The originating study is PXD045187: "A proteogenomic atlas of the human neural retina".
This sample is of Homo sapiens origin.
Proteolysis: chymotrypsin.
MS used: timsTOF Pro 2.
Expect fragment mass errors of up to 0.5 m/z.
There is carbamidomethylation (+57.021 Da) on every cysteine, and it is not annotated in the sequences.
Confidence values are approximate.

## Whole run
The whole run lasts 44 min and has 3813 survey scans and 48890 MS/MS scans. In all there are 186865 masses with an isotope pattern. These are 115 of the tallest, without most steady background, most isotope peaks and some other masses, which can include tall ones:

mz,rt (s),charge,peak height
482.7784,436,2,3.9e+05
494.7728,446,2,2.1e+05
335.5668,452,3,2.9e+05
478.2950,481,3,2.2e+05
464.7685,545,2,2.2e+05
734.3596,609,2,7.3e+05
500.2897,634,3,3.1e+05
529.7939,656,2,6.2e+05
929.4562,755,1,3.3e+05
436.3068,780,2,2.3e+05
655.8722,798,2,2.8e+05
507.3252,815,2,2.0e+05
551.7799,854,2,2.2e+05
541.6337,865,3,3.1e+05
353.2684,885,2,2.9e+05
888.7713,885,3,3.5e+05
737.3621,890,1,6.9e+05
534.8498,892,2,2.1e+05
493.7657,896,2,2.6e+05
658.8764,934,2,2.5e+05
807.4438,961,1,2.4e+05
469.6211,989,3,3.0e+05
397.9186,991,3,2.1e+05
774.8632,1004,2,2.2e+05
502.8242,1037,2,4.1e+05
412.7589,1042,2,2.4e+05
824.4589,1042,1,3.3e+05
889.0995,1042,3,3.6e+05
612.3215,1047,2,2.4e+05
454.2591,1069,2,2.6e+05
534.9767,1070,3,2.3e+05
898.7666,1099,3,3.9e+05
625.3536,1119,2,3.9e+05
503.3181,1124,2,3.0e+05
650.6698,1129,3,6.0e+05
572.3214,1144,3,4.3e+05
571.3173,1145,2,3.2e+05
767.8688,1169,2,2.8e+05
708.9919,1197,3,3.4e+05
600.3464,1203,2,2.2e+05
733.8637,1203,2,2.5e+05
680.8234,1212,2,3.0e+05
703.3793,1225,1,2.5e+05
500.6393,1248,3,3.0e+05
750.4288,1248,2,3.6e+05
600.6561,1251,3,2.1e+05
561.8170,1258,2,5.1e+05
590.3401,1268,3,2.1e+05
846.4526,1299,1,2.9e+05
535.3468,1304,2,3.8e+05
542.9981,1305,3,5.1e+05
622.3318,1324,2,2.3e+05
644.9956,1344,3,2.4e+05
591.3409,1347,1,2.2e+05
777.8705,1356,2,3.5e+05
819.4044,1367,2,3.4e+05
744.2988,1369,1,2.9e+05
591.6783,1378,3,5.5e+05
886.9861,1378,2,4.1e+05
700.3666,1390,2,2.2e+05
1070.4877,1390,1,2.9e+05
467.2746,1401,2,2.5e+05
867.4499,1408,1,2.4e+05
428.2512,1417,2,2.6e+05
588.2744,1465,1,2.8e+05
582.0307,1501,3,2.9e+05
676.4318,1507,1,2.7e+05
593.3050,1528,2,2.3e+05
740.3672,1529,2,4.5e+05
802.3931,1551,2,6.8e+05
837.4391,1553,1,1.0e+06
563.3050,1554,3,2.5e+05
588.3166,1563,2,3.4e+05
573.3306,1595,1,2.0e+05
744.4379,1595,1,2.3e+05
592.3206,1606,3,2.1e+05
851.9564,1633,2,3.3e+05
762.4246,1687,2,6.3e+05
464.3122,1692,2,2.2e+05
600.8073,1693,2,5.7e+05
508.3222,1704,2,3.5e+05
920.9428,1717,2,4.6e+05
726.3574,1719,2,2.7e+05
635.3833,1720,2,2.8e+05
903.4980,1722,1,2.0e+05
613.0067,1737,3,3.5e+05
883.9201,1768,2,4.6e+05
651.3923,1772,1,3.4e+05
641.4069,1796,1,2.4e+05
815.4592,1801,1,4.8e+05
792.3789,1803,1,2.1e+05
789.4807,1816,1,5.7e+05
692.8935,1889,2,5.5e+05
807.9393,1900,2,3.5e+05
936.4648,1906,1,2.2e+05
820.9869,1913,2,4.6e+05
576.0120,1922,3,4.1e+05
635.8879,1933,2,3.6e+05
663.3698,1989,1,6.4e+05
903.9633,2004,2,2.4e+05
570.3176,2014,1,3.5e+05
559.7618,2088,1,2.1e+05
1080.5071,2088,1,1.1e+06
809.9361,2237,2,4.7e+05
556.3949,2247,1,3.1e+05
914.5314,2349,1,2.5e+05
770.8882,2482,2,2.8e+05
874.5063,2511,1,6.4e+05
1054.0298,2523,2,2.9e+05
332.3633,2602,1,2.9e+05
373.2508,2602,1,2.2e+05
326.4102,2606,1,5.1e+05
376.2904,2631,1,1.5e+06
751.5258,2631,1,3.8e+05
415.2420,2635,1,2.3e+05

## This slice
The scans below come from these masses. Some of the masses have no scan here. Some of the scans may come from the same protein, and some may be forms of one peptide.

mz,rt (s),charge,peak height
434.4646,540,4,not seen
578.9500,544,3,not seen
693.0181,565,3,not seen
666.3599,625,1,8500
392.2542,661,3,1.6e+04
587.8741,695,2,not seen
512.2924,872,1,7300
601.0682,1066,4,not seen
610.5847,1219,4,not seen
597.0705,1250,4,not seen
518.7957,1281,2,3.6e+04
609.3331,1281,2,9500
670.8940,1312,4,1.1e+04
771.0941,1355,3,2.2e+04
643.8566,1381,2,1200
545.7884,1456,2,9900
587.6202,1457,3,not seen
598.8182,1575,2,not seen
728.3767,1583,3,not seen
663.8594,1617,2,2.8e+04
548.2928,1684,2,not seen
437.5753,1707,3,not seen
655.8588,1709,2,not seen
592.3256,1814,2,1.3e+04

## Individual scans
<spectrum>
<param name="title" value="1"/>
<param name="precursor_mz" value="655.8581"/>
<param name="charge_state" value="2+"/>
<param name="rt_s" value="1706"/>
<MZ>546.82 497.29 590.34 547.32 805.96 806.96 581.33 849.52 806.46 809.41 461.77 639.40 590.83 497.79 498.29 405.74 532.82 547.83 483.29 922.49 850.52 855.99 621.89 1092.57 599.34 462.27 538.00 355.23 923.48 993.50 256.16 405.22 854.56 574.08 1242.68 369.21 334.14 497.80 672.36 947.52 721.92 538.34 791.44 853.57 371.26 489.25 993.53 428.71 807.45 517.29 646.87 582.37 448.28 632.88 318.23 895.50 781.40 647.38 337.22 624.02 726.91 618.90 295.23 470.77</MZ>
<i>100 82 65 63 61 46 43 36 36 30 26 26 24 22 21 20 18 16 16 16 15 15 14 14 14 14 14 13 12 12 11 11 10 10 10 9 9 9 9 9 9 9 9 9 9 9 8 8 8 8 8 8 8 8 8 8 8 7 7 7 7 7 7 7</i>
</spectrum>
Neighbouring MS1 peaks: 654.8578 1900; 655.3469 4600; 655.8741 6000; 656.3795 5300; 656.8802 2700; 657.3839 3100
Hits:
- MSDKPLHLAVSL: 99%
Interpreted peaks: {"318.23": "y3", "334.14": "b3", "371.26": "y4-H2O", "405.22": "b7^2+", "461.77": "b8^2+", "462.27": "b4", "497.29": "b9^2+", "546.82": "y10^2+ or b10^2+", "581.33": "y11-H2O^2+ or b11-H2O^2+", "590.34": "y11^2+ or b11^2+", "639.40": "y6", "646.87": "prec-H2O^2+", "672.36": "b6", "781.40": "a7", "791.44": "b7-H2O", "809.41": "b7", "849.52": "y8", "850.52": "y8 isotope", "922.49": "b8", "923.48": "b8 isotope", "993.50": "b9", "1092.57": "b10 or y10"}

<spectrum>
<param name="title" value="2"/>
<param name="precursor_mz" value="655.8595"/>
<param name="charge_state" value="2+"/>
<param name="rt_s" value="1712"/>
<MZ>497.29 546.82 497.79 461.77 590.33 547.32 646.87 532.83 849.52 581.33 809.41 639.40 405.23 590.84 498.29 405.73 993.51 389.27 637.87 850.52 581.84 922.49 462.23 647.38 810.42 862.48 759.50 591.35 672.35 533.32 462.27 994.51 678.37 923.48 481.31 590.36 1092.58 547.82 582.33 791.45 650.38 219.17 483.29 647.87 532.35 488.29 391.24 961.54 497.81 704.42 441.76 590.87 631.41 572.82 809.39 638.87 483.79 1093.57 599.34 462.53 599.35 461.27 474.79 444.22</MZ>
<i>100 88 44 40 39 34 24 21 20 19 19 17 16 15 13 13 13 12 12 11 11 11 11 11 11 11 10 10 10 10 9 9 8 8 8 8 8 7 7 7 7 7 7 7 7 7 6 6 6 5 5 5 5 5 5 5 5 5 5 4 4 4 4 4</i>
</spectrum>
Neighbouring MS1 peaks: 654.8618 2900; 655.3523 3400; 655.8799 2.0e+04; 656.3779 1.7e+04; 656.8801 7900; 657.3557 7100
Same precursor as scan 1 and at about the same time. Recurring here: scan 1's b7, b7^2+, b8, b8^2+, b9, b9^2+, y6 and y8.
Hits:
- MSDKPLHLAVSL: 98%
Interpreted peaks: {"389.27": "y4", "405.23": "b7^2+", "444.22": "b4-H2O", "461.77": "b8^2+", "462.23": "b4", "497.29": "b9^2+", "546.82": "y10^2+ or b10^2+", "590.33": "y11^2+ or b11^2+", "639.40": "y6", "646.87": "prec-H2O^2+", "672.35": "b6", "791.45": "b7-H2O", "809.41": "b7", "810.42": "b7 isotope", "849.52": "y8", "850.52": "y8 isotope", "922.49": "b8", "923.48": "b8 isotope", "993.51": "b9", "994.51": "b9 isotope", "1092.58": "b10 or y10"}

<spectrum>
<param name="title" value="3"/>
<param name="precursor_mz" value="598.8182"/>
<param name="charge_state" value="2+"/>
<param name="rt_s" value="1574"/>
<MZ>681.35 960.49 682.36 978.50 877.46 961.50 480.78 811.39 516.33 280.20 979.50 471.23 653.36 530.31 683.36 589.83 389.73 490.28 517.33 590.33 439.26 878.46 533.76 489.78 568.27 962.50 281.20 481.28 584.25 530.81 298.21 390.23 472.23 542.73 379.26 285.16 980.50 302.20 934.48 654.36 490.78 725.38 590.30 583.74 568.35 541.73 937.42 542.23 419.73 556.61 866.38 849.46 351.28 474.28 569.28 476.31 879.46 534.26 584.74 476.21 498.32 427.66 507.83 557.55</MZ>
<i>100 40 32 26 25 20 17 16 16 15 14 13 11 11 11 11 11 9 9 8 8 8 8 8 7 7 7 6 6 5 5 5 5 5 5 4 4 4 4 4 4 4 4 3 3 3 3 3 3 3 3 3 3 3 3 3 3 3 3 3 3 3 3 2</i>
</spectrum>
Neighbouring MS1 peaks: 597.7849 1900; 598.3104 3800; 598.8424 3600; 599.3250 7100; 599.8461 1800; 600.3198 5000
Hits:
- FHGEPIPVTVT: 99%
Interpreted peaks: {"285.16": "b2", "302.20": "y3-H2O", "389.73": "b7^2+", "439.26": "b8^2+", "471.23": "b4", "472.23": "b4 isotope", "498.32": "y5-H2O", "516.33": "y5", "568.27": "b5", "589.83": "prec-H2O^2+", "653.36": "a6", "681.35": "b6", "682.36": "b6 isotope", "849.46": "a8", "877.46": "b8", "878.46": "b8 isotope", "960.49": "b9-H2O", "961.50": "b9-H2O isotope", "978.50": "b9", "979.50": "b9 isotope"}

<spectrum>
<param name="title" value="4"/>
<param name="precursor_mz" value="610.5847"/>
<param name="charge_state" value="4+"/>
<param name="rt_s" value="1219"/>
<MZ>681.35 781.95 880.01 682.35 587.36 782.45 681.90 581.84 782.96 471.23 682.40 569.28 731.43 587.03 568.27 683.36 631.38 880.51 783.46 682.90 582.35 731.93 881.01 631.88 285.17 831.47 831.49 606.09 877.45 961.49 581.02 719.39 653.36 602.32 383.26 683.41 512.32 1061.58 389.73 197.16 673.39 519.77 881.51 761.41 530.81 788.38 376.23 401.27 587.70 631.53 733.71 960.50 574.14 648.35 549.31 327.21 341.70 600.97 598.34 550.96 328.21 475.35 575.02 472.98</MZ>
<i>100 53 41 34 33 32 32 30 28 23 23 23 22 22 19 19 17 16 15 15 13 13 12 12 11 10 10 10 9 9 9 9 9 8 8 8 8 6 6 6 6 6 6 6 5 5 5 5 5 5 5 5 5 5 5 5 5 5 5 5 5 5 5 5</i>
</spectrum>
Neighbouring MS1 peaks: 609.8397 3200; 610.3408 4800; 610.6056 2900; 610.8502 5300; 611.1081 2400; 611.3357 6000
Compared with scan 3, this peptide measures about 1242.69 Da heavier. Recurring here: that scan's b2, b4, b5, b6, b7^2+ and b8.
Hits:
- FHGEPIPVTVTVTNNTEKTVKK: 99%
Interpreted peaks: {"285.17": "b2", "389.73": "b7^2+", "471.23": "b4", "475.35": "y4", "568.27": "b5", "581.84": "y10^2+", "587.36": "y16^3+", "606.09": "prec-H2O^4+", "631.38": "y11^2+", "653.36": "a6", "681.35": "b6", "681.90": "y12^2+", "719.39": "y20^3+", "731.43": "y13^2+", "781.95": "y14^2+", "831.47": "y15^2+", "877.45": "b8", "880.01": "y16^2+", "960.50": "b9-H2O", "1061.58": "y9"}

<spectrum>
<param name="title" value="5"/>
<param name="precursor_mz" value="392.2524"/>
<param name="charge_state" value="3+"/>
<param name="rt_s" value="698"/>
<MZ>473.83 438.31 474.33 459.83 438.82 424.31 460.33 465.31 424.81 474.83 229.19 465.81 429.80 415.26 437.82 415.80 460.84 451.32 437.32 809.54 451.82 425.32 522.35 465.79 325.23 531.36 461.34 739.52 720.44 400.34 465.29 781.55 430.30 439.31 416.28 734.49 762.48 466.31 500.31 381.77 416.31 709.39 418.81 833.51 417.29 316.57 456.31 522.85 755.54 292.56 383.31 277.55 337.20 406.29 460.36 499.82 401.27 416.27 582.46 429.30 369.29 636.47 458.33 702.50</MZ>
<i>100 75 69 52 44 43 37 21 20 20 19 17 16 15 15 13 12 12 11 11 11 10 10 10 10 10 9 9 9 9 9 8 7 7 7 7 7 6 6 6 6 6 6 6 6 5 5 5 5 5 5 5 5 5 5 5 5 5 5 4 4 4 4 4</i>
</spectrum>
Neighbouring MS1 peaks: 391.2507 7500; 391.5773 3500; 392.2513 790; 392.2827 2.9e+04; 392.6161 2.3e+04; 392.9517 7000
Hits:
- LIRKVQHAPL: 99%
Interpreted peaks: {"229.19": "y2", "383.31": "b3", "437.32": "y4", "438.31": "b7^2+", "473.83": "b8^2+", "522.35": "b9^2+", "531.36": "y9^2+", "720.44": "b6-H2O"}

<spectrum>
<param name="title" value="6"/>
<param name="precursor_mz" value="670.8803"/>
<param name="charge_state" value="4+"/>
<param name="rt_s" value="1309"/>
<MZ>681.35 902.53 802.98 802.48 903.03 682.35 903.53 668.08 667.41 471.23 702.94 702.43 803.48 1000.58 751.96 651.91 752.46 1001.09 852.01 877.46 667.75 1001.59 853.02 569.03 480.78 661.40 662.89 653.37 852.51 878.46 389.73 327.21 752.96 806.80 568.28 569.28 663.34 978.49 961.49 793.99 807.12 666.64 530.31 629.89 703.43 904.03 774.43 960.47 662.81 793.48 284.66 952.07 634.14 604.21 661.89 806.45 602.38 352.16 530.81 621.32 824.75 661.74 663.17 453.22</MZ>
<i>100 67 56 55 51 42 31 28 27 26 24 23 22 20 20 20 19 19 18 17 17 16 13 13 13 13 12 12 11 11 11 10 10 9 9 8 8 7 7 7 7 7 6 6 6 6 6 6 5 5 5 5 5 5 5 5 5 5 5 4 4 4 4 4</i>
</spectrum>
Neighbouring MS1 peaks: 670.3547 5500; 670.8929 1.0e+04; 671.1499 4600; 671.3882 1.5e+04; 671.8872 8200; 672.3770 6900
Against scan 4, the neutral mass is about 241.18 Da heavier. Recurring here: scan 4's b4, b5, b6, b7^2+ and b8. Moved by the same mass, divided by the ion's charge: that scan's y10^2+ to 702.43 (y12^2+ here), y11^2+ to 751.96 (y13^2+ here), y12^2+ to 802.48 (y14^2+ here), y13^2+ to 852.01 (y15^2+ here), y14^2+ to 902.53 (y16^2+ here).
Hits:
- FHGEPIPVTVTVTNNTEKTVKKIK: 99%
Interpreted peaks: {"284.66": "b5^2+", "389.73": "b7^2+", "453.22": "b4-H2O", "471.23": "b4", "568.28": "b5", "651.91": "y11^2+", "653.37": "a6", "663.34": "b6-H2O", "667.75": "y18^3+", "681.35": "b6", "682.35": "b6 isotope", "702.43": "y12^2+", "751.96": "y13^2+", "802.48": "y14^2+", "852.01": "y15^2+", "877.46": "b8", "878.46": "b8 isotope", "902.53": "y16^2+", "952.07": "y17^2+", "960.47": "b9-H2O", "978.49": "b9", "1000.58": "y18^2+"}

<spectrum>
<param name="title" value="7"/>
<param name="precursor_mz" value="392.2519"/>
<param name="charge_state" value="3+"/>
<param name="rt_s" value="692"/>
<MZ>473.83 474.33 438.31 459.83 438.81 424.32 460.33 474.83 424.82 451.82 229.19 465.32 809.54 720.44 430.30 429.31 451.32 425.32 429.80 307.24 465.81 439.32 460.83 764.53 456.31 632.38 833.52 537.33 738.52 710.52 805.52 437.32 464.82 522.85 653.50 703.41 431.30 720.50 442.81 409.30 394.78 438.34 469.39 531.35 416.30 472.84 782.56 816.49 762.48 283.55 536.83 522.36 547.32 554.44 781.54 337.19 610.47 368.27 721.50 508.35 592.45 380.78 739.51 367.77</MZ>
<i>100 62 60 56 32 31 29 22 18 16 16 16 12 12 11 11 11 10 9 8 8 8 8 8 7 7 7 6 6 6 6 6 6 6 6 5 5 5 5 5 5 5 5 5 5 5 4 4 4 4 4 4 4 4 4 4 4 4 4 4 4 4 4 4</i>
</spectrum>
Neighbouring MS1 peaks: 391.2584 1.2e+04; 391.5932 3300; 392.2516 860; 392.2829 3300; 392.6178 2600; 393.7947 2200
The same precursor as scan 5 and at about the same time. Shared peaks include that scan's b7^2+, b8^2+, y2, y4 and y9^2+.
Hits:
- LIRKVQHAPL: 99%
Interpreted peaks: {"229.19": "y2", "429.31": "b7-H2O^2+", "437.32": "y4", "438.31": "b7^2+", "473.83": "b8^2+", "531.35": "y9^2+", "610.47": "b5", "720.44": "b6-H2O", "738.52": "b6", "739.51": "b6 isotope"}

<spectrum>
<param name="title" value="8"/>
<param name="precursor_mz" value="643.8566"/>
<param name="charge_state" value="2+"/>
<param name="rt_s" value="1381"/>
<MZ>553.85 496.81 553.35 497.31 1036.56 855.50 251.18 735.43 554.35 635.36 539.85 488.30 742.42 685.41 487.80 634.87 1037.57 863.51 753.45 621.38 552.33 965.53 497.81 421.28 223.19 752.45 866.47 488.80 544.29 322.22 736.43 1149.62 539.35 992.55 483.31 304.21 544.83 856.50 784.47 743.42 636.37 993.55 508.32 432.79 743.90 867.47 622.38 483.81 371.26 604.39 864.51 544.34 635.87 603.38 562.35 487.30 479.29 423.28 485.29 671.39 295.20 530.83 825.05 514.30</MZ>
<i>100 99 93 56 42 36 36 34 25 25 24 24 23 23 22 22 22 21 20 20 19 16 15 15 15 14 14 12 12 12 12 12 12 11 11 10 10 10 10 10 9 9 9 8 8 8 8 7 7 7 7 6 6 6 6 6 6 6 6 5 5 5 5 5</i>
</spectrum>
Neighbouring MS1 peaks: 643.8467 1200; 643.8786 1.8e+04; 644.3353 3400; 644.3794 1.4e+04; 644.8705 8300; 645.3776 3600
Hits:
- HLAVSLNKEIY: 99%
Interpreted peaks: {"223.19": "a2", "251.18": "b2", "295.20": "y2", "304.21": "b3-H2O", "322.22": "b3", "421.28": "b4", "483.31": "y8^2+", "496.81": "b9^2+", "508.32": "b5", "552.33": "y4", "553.35": "b10^2+", "603.38": "b6-H2O", "604.39": "b6-NH3", "621.38": "b6", "622.38": "b6 isotope", "634.87": "prec-H2O^2+", "735.43": "b7", "736.43": "b7 isotope", "863.51": "b8", "864.51": "b8 isotope", "866.47": "y7", "867.47": "y7 isotope", "965.53": "y8", "992.55": "b9", "1036.56": "y9", "1037.57": "y9 isotope", "1149.62": "y10"}

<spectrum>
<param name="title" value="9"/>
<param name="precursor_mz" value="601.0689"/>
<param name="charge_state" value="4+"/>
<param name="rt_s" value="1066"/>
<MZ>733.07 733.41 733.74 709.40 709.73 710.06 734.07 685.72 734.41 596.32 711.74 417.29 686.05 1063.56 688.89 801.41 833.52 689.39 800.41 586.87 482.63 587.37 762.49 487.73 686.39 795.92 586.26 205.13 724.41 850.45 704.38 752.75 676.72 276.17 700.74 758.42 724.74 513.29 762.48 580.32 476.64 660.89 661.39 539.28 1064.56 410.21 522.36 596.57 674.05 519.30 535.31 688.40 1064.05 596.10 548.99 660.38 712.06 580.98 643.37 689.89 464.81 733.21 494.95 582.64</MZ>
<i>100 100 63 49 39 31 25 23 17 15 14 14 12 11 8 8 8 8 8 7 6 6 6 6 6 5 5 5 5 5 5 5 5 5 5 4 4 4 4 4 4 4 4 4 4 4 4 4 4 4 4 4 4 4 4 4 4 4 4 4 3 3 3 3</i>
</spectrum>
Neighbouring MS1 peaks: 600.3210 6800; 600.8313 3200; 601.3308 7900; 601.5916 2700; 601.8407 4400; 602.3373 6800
Hits:
- IRKVQHAPLEM[+15.9949]GPQPRAEAAW: 99%
Interpreted peaks: {"205.13": "y1", "276.17": "y2", "417.29": "b7^2+", "660.38": "b11^2+", "685.72": "b18^3+", "688.89": "b12^2+", "709.40": "b19^3+", "711.74": "y19^3+", "733.07": "b20^3+", "762.49": "b6", "800.41": "y7", "801.41": "b14^2+", "833.52": "b7", "1063.56": "b19^2+"}

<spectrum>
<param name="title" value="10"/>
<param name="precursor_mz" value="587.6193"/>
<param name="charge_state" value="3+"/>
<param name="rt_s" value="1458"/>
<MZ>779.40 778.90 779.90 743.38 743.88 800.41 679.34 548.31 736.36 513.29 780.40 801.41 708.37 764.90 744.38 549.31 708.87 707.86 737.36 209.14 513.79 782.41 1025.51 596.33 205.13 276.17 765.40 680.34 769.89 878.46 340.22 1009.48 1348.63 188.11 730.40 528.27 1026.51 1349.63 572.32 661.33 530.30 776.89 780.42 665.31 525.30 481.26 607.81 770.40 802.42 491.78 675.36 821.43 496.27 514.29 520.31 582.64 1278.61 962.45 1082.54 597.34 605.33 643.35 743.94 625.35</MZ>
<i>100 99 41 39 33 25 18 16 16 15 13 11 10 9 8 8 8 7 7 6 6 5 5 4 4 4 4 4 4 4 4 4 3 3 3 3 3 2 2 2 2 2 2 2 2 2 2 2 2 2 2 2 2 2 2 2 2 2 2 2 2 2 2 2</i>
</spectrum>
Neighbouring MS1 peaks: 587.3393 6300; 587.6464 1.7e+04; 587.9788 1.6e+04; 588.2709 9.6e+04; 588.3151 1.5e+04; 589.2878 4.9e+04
Relative to scan 9, the neutral mass is about 640.41 Da lighter. Recurring here: scan 9's y1, y2 and y7. Shifted by that mass, divided by the ion's charge: that scan's b11^2+ to 340.22 (b6^2+ here), b14^2+ to 481.26 (b9^2+ here), b19^2+ to 743.38 (b14^2+ here).
Hits:
- HAPLEMGPQPRAEAAW: 99%
Interpreted peaks: {"205.13": "y1", "209.14": "b2", "276.17": "y2", "340.22": "b6^2+", "481.26": "b9^2+", "513.29": "y9^2+", "548.31": "b5", "549.31": "b5 isotope", "661.33": "b6-H2O", "679.34": "b6", "680.34": "b6 isotope", "707.86": "b13^2+", "736.36": "b7", "737.36": "b7 isotope", "743.38": "b14^2+", "769.89": "b15-H2O^2+", "776.89": "y14^2+", "778.90": "b15^2+", "782.41": "y7-H2O", "800.41": "y7", "801.41": "y7 isotope", "1025.51": "y9", "1026.51": "y9 isotope", "1082.54": "y10"}

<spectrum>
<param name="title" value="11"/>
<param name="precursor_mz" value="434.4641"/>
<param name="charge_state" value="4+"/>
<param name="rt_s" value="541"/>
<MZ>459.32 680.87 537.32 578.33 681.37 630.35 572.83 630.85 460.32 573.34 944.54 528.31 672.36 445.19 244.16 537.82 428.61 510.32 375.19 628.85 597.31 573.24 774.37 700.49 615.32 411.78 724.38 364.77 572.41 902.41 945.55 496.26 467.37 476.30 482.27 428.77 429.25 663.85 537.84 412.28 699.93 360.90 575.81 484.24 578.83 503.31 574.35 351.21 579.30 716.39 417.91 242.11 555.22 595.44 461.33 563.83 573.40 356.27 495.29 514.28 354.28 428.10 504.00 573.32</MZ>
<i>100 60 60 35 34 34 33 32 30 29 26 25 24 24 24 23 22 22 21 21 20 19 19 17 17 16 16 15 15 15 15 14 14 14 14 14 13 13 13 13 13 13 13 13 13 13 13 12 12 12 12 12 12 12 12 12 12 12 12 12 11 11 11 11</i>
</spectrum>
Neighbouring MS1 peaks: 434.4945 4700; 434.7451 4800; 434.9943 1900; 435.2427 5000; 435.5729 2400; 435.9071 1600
Hits:
- ATDSTDAEEDKIPKKS: 99%
Interpreted peaks: {"375.19": "b4", "459.32": "y4", "460.32": "y4 isotope", "476.30": "b5", "537.32": "y9^2+", "572.41": "y5", "572.83": "y10^2+", "630.35": "y11^2+", "680.87": "y12^2+", "700.49": "y6", "724.38": "y13^2+", "944.54": "y8", "945.55": "y8 isotope"}

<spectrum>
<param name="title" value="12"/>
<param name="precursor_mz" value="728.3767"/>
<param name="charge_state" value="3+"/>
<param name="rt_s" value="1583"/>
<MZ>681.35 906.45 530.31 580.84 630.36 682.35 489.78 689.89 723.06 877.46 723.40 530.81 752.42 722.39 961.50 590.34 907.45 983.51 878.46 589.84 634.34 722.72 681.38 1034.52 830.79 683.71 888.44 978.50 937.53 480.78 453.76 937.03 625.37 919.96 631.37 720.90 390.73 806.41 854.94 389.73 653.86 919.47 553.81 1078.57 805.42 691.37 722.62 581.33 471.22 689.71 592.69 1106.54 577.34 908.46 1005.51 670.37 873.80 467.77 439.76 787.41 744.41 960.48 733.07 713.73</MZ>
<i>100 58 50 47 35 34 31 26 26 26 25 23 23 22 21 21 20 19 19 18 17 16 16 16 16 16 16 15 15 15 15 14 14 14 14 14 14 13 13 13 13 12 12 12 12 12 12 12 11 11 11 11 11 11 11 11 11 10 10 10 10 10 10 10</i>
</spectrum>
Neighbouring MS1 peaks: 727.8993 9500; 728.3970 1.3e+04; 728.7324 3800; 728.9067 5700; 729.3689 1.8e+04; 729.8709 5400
Compared with scan 4, the neutral mass is about 256.20 Da lighter. The peaks in common include scan 4's b4, b6, b7^2+ and b8. Shifted by that mass, divided by the ion's charge: scan 4's y9 to 805.42 (y7 here), y12^2+ to 553.81 (y10^2+ here), y14^2+ to 653.86 (y12^2+ here).
Hits:
- FHGEPIPVTVTVTNNTEKTV: 90%
Interpreted peaks: {"389.73": "b7^2+", "471.22": "b4", "489.78": "b9^2+", "530.31": "b10-H2O^2+", "553.81": "y10^2+", "577.34": "y5", "580.84": "b11-H2O^2+", "589.84": "b11^2+", "630.36": "b12-H2O^2+", "653.86": "y12^2+", "681.35": "b6", "689.89": "b13^2+", "691.37": "y6", "722.72": "prec-H2O^3+", "787.41": "y7-H2O", "805.42": "y7", "877.46": "b8", "878.46": "b8 isotope", "888.44": "y8-H2O", "906.45": "y8", "907.45": "y8 isotope", "960.48": "b9-H2O", "978.50": "b9", "1005.51": "y9", "1106.54": "y10"}

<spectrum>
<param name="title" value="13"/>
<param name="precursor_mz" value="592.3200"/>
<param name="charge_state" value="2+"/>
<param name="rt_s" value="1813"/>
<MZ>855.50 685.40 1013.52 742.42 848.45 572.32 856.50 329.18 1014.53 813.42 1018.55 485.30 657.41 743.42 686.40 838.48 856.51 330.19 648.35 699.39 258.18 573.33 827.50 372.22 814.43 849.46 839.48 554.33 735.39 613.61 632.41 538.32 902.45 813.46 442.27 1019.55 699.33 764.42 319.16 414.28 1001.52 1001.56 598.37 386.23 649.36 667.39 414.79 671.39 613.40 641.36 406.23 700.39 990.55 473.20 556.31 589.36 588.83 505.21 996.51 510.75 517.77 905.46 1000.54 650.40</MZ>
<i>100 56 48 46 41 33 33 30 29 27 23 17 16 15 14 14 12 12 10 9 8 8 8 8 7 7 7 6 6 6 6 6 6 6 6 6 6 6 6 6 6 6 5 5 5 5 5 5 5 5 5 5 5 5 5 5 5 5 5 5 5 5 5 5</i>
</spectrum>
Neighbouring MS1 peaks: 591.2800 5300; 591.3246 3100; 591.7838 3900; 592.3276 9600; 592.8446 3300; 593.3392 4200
Hits:
- AVSLNKEIYF: 99%
Interpreted peaks: {"258.18": "b3", "329.18": "y2", "442.27": "y3", "485.30": "b5", "613.40": "b6", "699.39": "y5", "700.39": "y5 isotope", "742.42": "b7", "743.42": "b7 isotope", "813.42": "y6", "827.50": "a8", "838.48": "b8-NH3", "839.48": "b8-NH3 isotope", "855.50": "b8", "856.50": "b8 isotope", "990.55": "a9", "996.51": "y8-NH3", "1000.54": "b9-H2O", "1001.52": "b9-NH3", "1013.52": "y8", "1014.53": "y8 isotope", "1018.55": "b9", "1019.55": "b9 isotope"}

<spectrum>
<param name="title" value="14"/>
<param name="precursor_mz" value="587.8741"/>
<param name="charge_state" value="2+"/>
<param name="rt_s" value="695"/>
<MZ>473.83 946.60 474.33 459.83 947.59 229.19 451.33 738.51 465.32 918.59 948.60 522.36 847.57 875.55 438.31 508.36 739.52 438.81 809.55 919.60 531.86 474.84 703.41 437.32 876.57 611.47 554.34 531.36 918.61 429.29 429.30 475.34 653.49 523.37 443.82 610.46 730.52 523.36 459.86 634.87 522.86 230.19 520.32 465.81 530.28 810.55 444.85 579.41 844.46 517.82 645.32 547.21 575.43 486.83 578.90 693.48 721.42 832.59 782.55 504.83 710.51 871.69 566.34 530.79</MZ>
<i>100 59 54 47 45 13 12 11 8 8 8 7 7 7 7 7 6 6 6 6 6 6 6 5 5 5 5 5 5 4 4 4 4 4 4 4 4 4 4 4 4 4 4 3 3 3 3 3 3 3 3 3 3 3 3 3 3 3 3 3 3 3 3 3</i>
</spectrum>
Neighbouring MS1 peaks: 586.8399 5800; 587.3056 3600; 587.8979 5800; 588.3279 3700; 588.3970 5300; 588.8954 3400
Same neutral mass as scan 7, in a different charge state and at about the same time. Recurring here: scan 7's b5, b6, b8^2+, y2 and y4.
Hits:
- LIRKVQHAPL: 99%
Interpreted peaks: {"229.19": "y2", "437.32": "y4", "473.83": "b8^2+", "610.46": "b5", "721.42": "b6-NH3", "738.51": "b6", "739.52": "b6 isotope", "875.55": "b7", "918.59": "a8", "946.60": "b8", "947.59": "b8 isotope"}

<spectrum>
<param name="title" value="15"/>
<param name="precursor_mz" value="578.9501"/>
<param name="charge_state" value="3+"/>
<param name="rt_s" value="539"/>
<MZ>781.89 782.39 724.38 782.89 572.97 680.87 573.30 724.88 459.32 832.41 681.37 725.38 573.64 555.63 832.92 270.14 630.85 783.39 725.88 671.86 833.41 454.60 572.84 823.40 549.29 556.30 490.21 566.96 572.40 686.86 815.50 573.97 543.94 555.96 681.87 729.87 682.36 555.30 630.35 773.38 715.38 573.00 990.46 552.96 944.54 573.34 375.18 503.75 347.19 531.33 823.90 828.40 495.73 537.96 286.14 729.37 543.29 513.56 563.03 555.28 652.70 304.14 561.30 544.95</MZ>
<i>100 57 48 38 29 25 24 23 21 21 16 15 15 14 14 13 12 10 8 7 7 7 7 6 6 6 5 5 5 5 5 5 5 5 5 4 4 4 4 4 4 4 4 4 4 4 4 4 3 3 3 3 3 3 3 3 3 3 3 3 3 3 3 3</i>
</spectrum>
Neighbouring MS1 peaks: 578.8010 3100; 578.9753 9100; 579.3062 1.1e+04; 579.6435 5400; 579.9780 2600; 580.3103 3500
The same neutral mass as scan 11, at another charge and at about the same time. The peaks in common include that scan's b4, y4, y5, y8, y12^2+ and y13^2+.
Hits:
- ATDSTDAEEDKIPKKS: 99%
Interpreted peaks: {"270.14": "b3-H2O", "375.18": "b4", "459.32": "y4", "555.63": "y15^3+", "572.40": "y5", "680.87": "y12^2+", "724.38": "y13^2+", "781.89": "y14^2+", "832.41": "y15^2+", "944.54": "y8"}

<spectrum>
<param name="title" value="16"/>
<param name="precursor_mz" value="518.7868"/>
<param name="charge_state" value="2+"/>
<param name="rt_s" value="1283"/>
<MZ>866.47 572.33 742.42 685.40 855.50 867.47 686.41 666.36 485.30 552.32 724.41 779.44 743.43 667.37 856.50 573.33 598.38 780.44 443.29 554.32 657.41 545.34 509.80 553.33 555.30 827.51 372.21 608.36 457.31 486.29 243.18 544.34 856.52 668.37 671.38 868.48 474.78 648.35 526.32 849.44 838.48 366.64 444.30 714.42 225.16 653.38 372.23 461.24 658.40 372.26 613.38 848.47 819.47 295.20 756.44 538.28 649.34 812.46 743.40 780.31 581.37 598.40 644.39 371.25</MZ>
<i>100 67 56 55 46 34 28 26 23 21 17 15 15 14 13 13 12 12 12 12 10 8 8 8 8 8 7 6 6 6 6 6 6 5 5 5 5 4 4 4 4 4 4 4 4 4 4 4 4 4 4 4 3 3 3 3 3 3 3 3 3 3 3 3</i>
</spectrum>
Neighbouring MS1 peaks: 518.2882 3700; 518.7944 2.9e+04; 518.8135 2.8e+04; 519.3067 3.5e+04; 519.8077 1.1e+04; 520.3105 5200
Relative to scan 13, this peptide measures about 147.07 Da lighter. Recurring here: scan 13's b5, b6, b7 and b8. Shifted by that mass: that scan's y3 to 295.20 (y2 here), y5 to 552.32 (y4 here), y6 to 666.36 (y5 here), y8 to 866.47 (y7 here).
Hits:
- AVSLNKEIY: 99%
Interpreted peaks: {"295.20": "y2", "371.25": "b4", "457.31": "a5", "485.30": "b5", "486.29": "b5 isotope", "509.80": "prec-H2O^2+", "552.32": "y4", "553.33": "y4 isotope", "613.38": "b6", "648.35": "y5-H2O", "666.36": "y5", "667.37": "y5 isotope", "714.42": "a7", "724.41": "b7-H2O", "742.42": "b7", "743.40": "b7 isotope", "779.44": "y6", "780.31": "y6 isotope", "827.51": "a8", "838.48": "b8-NH3", "848.47": "y7-H2O", "849.44": "y7-NH3", "855.50": "b8", "856.50": "b8 isotope", "866.47": "y7", "867.47": "y7 isotope"}

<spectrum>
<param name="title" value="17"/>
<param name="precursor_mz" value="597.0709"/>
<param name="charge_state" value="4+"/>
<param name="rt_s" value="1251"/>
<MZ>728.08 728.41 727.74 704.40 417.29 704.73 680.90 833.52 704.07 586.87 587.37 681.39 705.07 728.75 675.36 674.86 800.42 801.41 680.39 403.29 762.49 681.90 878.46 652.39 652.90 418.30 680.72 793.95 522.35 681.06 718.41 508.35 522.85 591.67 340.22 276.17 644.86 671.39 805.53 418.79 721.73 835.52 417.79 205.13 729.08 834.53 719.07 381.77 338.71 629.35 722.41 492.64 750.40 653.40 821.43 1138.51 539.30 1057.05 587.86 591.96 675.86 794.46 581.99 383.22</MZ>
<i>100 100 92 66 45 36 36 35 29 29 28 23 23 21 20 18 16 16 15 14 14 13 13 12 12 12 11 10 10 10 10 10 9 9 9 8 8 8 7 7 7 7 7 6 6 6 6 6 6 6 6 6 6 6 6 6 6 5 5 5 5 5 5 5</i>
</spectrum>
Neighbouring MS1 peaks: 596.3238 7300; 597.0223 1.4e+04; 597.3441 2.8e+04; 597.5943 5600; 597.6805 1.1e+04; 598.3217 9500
Compared with scan 9, the neutral mass is about 15.99 Da lighter. Shared peaks include that scan's b6, b7, b7^2+, y1, y2 and y7. Moved by the same mass, divided by the ion's charge: that scan's b11^2+ to 652.39, b12^2+ to 680.90, b19^3+ to 704.40.
Hits:
- IRKVQHAPLEMGPQPRAEAAW: 99%
Interpreted peaks: {"205.13": "y1", "276.17": "y2", "381.77": "b6^2+", "417.29": "b7^2+", "522.35": "b9^2+", "586.87": "b10^2+", "652.39": "b11^2+", "680.90": "b12^2+", "704.40": "b19^3+", "728.41": "y13^2+", "762.49": "b6", "800.42": "y7", "805.53": "a7", "833.52": "b7", "834.53": "b7 isotope"}

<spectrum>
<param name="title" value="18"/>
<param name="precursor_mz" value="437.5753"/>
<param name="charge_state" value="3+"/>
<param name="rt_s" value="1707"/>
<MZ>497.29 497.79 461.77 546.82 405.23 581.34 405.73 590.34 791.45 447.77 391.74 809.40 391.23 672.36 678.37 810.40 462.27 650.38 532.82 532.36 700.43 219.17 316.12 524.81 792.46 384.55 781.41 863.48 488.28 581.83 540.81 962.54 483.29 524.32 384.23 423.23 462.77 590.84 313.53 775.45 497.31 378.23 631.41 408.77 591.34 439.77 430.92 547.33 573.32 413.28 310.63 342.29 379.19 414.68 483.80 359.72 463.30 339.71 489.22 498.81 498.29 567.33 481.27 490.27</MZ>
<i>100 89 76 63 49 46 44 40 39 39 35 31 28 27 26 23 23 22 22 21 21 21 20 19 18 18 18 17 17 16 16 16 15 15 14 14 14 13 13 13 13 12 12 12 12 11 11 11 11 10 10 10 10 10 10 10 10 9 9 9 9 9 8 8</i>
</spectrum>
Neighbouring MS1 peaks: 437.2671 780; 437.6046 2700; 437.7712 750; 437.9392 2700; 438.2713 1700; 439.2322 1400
Same neutral mass as scan 2, in a different charge state and at about the same time. The peaks in common include scan 2's b4, b6, b7, b7^2+, b8^2+ and b9^2+.
Hits:
- MSDKPLHLAVSL: 99%
Interpreted peaks: {"219.17": "y2", "316.12": "b3-H2O", "405.23": "b7^2+", "461.77": "b8^2+", "462.27": "b4", "497.29": "b9^2+", "546.82": "y10^2+ or b10^2+", "581.34": "b11-H2O^2+ or y11-H2O^2+", "590.34": "y11^2+ or b11^2+", "672.36": "b6", "791.45": "b7-H2O", "792.46": "b7-H2O isotope", "809.40": "b7"}

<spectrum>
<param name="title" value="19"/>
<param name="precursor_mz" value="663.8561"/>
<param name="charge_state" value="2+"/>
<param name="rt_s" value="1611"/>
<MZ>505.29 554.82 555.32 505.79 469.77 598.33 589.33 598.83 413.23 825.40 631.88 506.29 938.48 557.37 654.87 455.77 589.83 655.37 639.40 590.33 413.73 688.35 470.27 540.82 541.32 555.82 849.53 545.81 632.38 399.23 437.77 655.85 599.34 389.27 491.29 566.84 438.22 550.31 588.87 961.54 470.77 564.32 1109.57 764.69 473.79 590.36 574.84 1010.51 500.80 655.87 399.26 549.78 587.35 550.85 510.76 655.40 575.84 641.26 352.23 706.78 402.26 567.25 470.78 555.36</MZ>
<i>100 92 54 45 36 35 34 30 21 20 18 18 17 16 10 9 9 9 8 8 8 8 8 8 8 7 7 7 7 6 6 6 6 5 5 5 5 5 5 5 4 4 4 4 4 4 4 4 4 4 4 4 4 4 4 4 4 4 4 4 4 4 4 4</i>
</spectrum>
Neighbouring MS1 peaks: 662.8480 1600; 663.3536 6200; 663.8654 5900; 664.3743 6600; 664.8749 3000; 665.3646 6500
Against scan 2, this peptide measures about 15.99 Da heavier. The peaks in common include scan 2's y4, y6 and y8. Shifted by that mass, divided by the ion's charge: that scan's b6 to 688.35, b7 to 825.40, b7^2+ to 413.23, b8 to 938.48, b8^2+ to 469.77.
Hits:
- M[+15.9949]SDKPLHLAVSL: 99%
Interpreted peaks: {"389.27": "y4", "413.23": "b7^2+", "469.77": "b8^2+", "505.29": "b9^2+", "554.82": "b10^2+", "557.37": "b5-H2O", "598.33": "b11^2+", "639.40": "y6", "654.87": "prec-H2O^2+", "688.35": "b6", "825.40": "b7", "849.53": "y8", "938.48": "b8"}

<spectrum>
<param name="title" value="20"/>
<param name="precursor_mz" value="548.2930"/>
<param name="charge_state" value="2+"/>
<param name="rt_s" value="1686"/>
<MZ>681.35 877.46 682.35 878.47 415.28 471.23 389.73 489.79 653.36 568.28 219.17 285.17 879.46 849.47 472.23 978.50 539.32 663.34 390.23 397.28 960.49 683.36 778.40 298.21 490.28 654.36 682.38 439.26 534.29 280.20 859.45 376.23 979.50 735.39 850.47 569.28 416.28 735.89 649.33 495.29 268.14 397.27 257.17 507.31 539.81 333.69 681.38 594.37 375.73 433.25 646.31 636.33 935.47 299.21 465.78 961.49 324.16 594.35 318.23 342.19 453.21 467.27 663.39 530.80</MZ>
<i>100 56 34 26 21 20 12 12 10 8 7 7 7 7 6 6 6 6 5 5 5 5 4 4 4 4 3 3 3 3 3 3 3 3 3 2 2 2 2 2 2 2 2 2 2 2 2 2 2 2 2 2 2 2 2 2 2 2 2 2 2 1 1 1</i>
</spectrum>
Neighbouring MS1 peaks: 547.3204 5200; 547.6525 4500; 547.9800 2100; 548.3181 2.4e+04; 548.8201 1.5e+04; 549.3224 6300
Compared with scan 3, this peptide measures about 101.05 Da lighter. Recurring here: scan 3's b2, b4, b5, b6, b7^2+, b8 and b9. Shifted by that mass: scan 3's y5 to 415.28 (y4 here).
Hits:
- FHGEPIPVTV: 99%
Interpreted peaks: {"219.17": "y2", "257.17": "a2", "285.17": "b2", "318.23": "y3", "389.73": "b7^2+", "397.28": "y4-H2O", "415.28": "y4", "416.28": "y4 isotope", "471.23": "b4", "472.23": "b4 isotope", "489.79": "b9^2+", "539.32": "prec-H2O^2+", "568.28": "b5", "569.28": "b5 isotope", "653.36": "a6", "663.34": "b6-H2O", "681.35": "b6", "778.40": "b7", "849.47": "a8", "859.45": "b8-H2O", "877.46": "b8", "878.47": "b8 isotope", "960.49": "b9-H2O", "961.49": "b9-H2O isotope", "978.50": "b9", "979.50": "b9 isotope"}

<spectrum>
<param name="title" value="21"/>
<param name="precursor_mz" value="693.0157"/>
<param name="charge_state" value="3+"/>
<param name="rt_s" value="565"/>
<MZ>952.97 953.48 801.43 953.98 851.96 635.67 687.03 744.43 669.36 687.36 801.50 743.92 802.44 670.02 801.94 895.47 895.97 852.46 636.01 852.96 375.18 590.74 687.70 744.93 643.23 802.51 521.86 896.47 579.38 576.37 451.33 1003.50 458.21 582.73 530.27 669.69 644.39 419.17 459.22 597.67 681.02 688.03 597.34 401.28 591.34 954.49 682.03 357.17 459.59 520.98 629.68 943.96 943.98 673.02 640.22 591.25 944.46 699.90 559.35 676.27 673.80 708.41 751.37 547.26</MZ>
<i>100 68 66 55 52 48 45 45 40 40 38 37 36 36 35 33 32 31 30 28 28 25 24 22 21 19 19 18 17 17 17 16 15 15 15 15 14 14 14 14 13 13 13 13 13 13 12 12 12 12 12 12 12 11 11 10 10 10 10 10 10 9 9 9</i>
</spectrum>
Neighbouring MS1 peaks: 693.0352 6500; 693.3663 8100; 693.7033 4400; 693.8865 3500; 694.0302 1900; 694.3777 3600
Compared with scan 15, the neutral mass is about 342.20 Da heavier. Shared peaks include scan 15's b4. Moved by the same mass, divided by the ion's charge: scan 15's y4 to 801.50 (y7 here), y12^2+ to 851.96 (y15^2+ here), y13^2+ to 895.47 (y16^2+ here), y14^2+ to 952.97 (y17^2+ here), y15^2+ to 1003.50 (y18^2+ here).
Hits:
- ATDSTDAEEDKIPKKSSVR: 99%
Interpreted peaks: {"357.17": "b4-H2O", "375.18": "b4", "521.86": "y9^2+", "559.35": "y5-NH3", "576.37": "y5", "579.38": "y10^2+", "591.34": "b6", "669.36": "y18^3+", "708.41": "y12^2+", "743.92": "y13^2+", "751.37": "b14^2+", "801.50": "y7", "851.96": "y15^2+", "895.47": "y16^2+", "952.97": "y17^2+", "1003.50": "y18^2+"}

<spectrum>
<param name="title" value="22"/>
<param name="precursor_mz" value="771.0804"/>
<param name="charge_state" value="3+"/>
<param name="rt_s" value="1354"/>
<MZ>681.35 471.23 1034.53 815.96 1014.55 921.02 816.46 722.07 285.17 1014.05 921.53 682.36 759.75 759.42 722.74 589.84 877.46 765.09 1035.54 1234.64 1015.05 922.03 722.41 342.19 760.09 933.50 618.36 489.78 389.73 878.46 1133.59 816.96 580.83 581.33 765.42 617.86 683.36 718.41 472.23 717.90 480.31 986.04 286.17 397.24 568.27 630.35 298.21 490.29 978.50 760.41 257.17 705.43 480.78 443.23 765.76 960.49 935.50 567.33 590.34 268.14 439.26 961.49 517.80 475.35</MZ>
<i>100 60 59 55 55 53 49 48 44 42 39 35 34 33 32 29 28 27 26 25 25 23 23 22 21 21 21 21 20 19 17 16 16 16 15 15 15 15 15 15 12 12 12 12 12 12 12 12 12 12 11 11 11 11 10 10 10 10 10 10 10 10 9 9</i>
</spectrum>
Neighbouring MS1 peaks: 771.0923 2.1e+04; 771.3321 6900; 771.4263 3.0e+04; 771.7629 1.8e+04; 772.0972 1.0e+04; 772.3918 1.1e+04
Against scan 4, this peptide measures about 128.09 Da lighter. Shared peaks include scan 4's b2, b4, b5, b6, b7^2+ and b8. Shifted by that mass, divided by the ion's charge: that scan's y9 to 933.50 (y8 here), y10^2+ to 517.80 (y9^2+ here), y11^2+ to 567.33 (y10^2+ here), y12^2+ to 617.86 (y11^2+ here), y14^2+ to 717.90 (y13^2+ here).
Hits:
- FHGEPIPVTVTVTNNTEKTVK: 99%
Interpreted peaks: {"257.17": "a2", "285.17": "b2", "342.19": "b3", "389.73": "b7^2+", "443.23": "a4", "471.23": "b4", "472.23": "b4 isotope", "475.35": "y4", "489.78": "b9^2+", "517.80": "y9^2+", "567.33": "y10^2+", "568.27": "b5", "580.83": "b11-H2O^2+", "589.84": "b11^2+", "617.86": "y11^2+", "630.35": "b12-H2O^2+", "681.35": "b6", "682.36": "b6 isotope", "705.43": "y6", "717.90": "y13^2+", "722.41": "y20^3+ or b20^3+", "765.09": "prec-H2O^3+", "815.96": "y15^2+", "877.46": "b8", "878.46": "b8 isotope", "921.02": "y17^2+", "933.50": "y8", "960.49": "b9-H2O", "978.50": "b9", "986.04": "y18^2+", "1014.55": "y19^2+", "1034.53": "y9", "1035.54": "y9 isotope", "1133.59": "y10", "1234.64": "y11"}

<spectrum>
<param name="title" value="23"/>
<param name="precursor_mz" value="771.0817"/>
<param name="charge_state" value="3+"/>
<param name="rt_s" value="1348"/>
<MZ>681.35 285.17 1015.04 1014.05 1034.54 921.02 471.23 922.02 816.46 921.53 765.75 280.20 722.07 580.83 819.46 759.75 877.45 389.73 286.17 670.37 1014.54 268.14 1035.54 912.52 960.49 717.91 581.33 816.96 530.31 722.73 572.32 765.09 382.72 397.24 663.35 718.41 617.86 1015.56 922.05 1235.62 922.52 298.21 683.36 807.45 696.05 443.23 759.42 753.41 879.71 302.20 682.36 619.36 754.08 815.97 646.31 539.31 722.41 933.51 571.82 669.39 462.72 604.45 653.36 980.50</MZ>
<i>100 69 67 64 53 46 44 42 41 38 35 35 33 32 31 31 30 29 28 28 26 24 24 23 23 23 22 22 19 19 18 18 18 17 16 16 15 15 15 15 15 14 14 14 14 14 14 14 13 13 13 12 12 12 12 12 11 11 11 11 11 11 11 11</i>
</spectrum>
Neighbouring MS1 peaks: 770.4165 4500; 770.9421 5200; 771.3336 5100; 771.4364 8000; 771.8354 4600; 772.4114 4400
The same precursor as scan 22 and at about the same time. Shared peaks include that scan's b7^2+, b8, y8, y9, y11^2+, y13^2+, y15^2+ and y17^2+.
Hits:
- FHGEPIPVTVTVTNNTEKTVK: 99%
Interpreted peaks: {"285.17": "b2", "389.73": "b7^2+", "443.23": "a4", "471.23": "b4", "530.31": "b10-H2O^2+", "539.31": "b10^2+", "580.83": "b11-H2O^2+", "604.45": "y5", "617.86": "y11^2+", "653.36": "a6", "663.35": "b6-H2O", "681.35": "b6", "682.36": "b6 isotope", "717.91": "y13^2+", "722.07": "y20^3+", "765.09": "prec-H2O^3+", "815.97": "y15^2+", "819.46": "y7", "877.45": "b8", "921.02": "y17^2+", "933.51": "y8", "960.49": "b9-H2O", "1014.05": "y19^2+", "1034.54": "y9", "1035.54": "y9 isotope"}

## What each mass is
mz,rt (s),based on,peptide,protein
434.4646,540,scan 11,ATDSTDAEEDKIPKKS,SAG
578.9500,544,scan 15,ATDSTDAEEDKIPKKS,SAG
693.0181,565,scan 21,ATDSTDAEEDKIPKKSSVR,SAG
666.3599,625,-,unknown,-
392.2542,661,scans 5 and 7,LIRKVQHAPL,SAG
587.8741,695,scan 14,LIRKVQHAPL,SAG
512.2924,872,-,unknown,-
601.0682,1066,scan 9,IRKVQHAPLEM[+15.9949]GPQPRAEAAW,SAG
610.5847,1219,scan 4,FHGEPIPVTVTVTNNTEKTVKK,SAG
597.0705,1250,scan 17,IRKVQHAPLEMGPQPRAEAAW,SAG
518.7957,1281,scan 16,AVSLNKEIY,SAG
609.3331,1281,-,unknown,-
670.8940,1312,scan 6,FHGEPIPVTVTVTNNTEKTVKKIK,SAG
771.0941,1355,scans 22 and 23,FHGEPIPVTVTVTNNTEKTVK,SAG
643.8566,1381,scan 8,HLAVSLNKEIY,SAG
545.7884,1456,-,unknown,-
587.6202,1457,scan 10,HAPLEMGPQPRAEAAW,SAG
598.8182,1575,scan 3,FHGEPIPVTVT,SAG
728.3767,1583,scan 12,FHGEPIPVTVTVTNNTEKTV,SAG
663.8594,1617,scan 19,M[+15.9949]SDKPLHLAVSL,SAG
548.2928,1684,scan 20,FHGEPIPVTV,SAG
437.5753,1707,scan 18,MSDKPLHLAVSL,SAG
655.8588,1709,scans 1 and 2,MSDKPLHLAVSL,SAG
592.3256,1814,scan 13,AVSLNKEIYF,SAG

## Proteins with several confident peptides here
- Scans 1, 2, 3, 4, 5, 6, 7, 8, 9, 10, 11, 12, 13, 14, 15, 16, 17, 18, 19, 20, 21, 22 and 23: 15 peptides of S-arrestin (SAG, P10523). These scans cover residues 157-175, 177-198 and 202-242 of its 405 residues.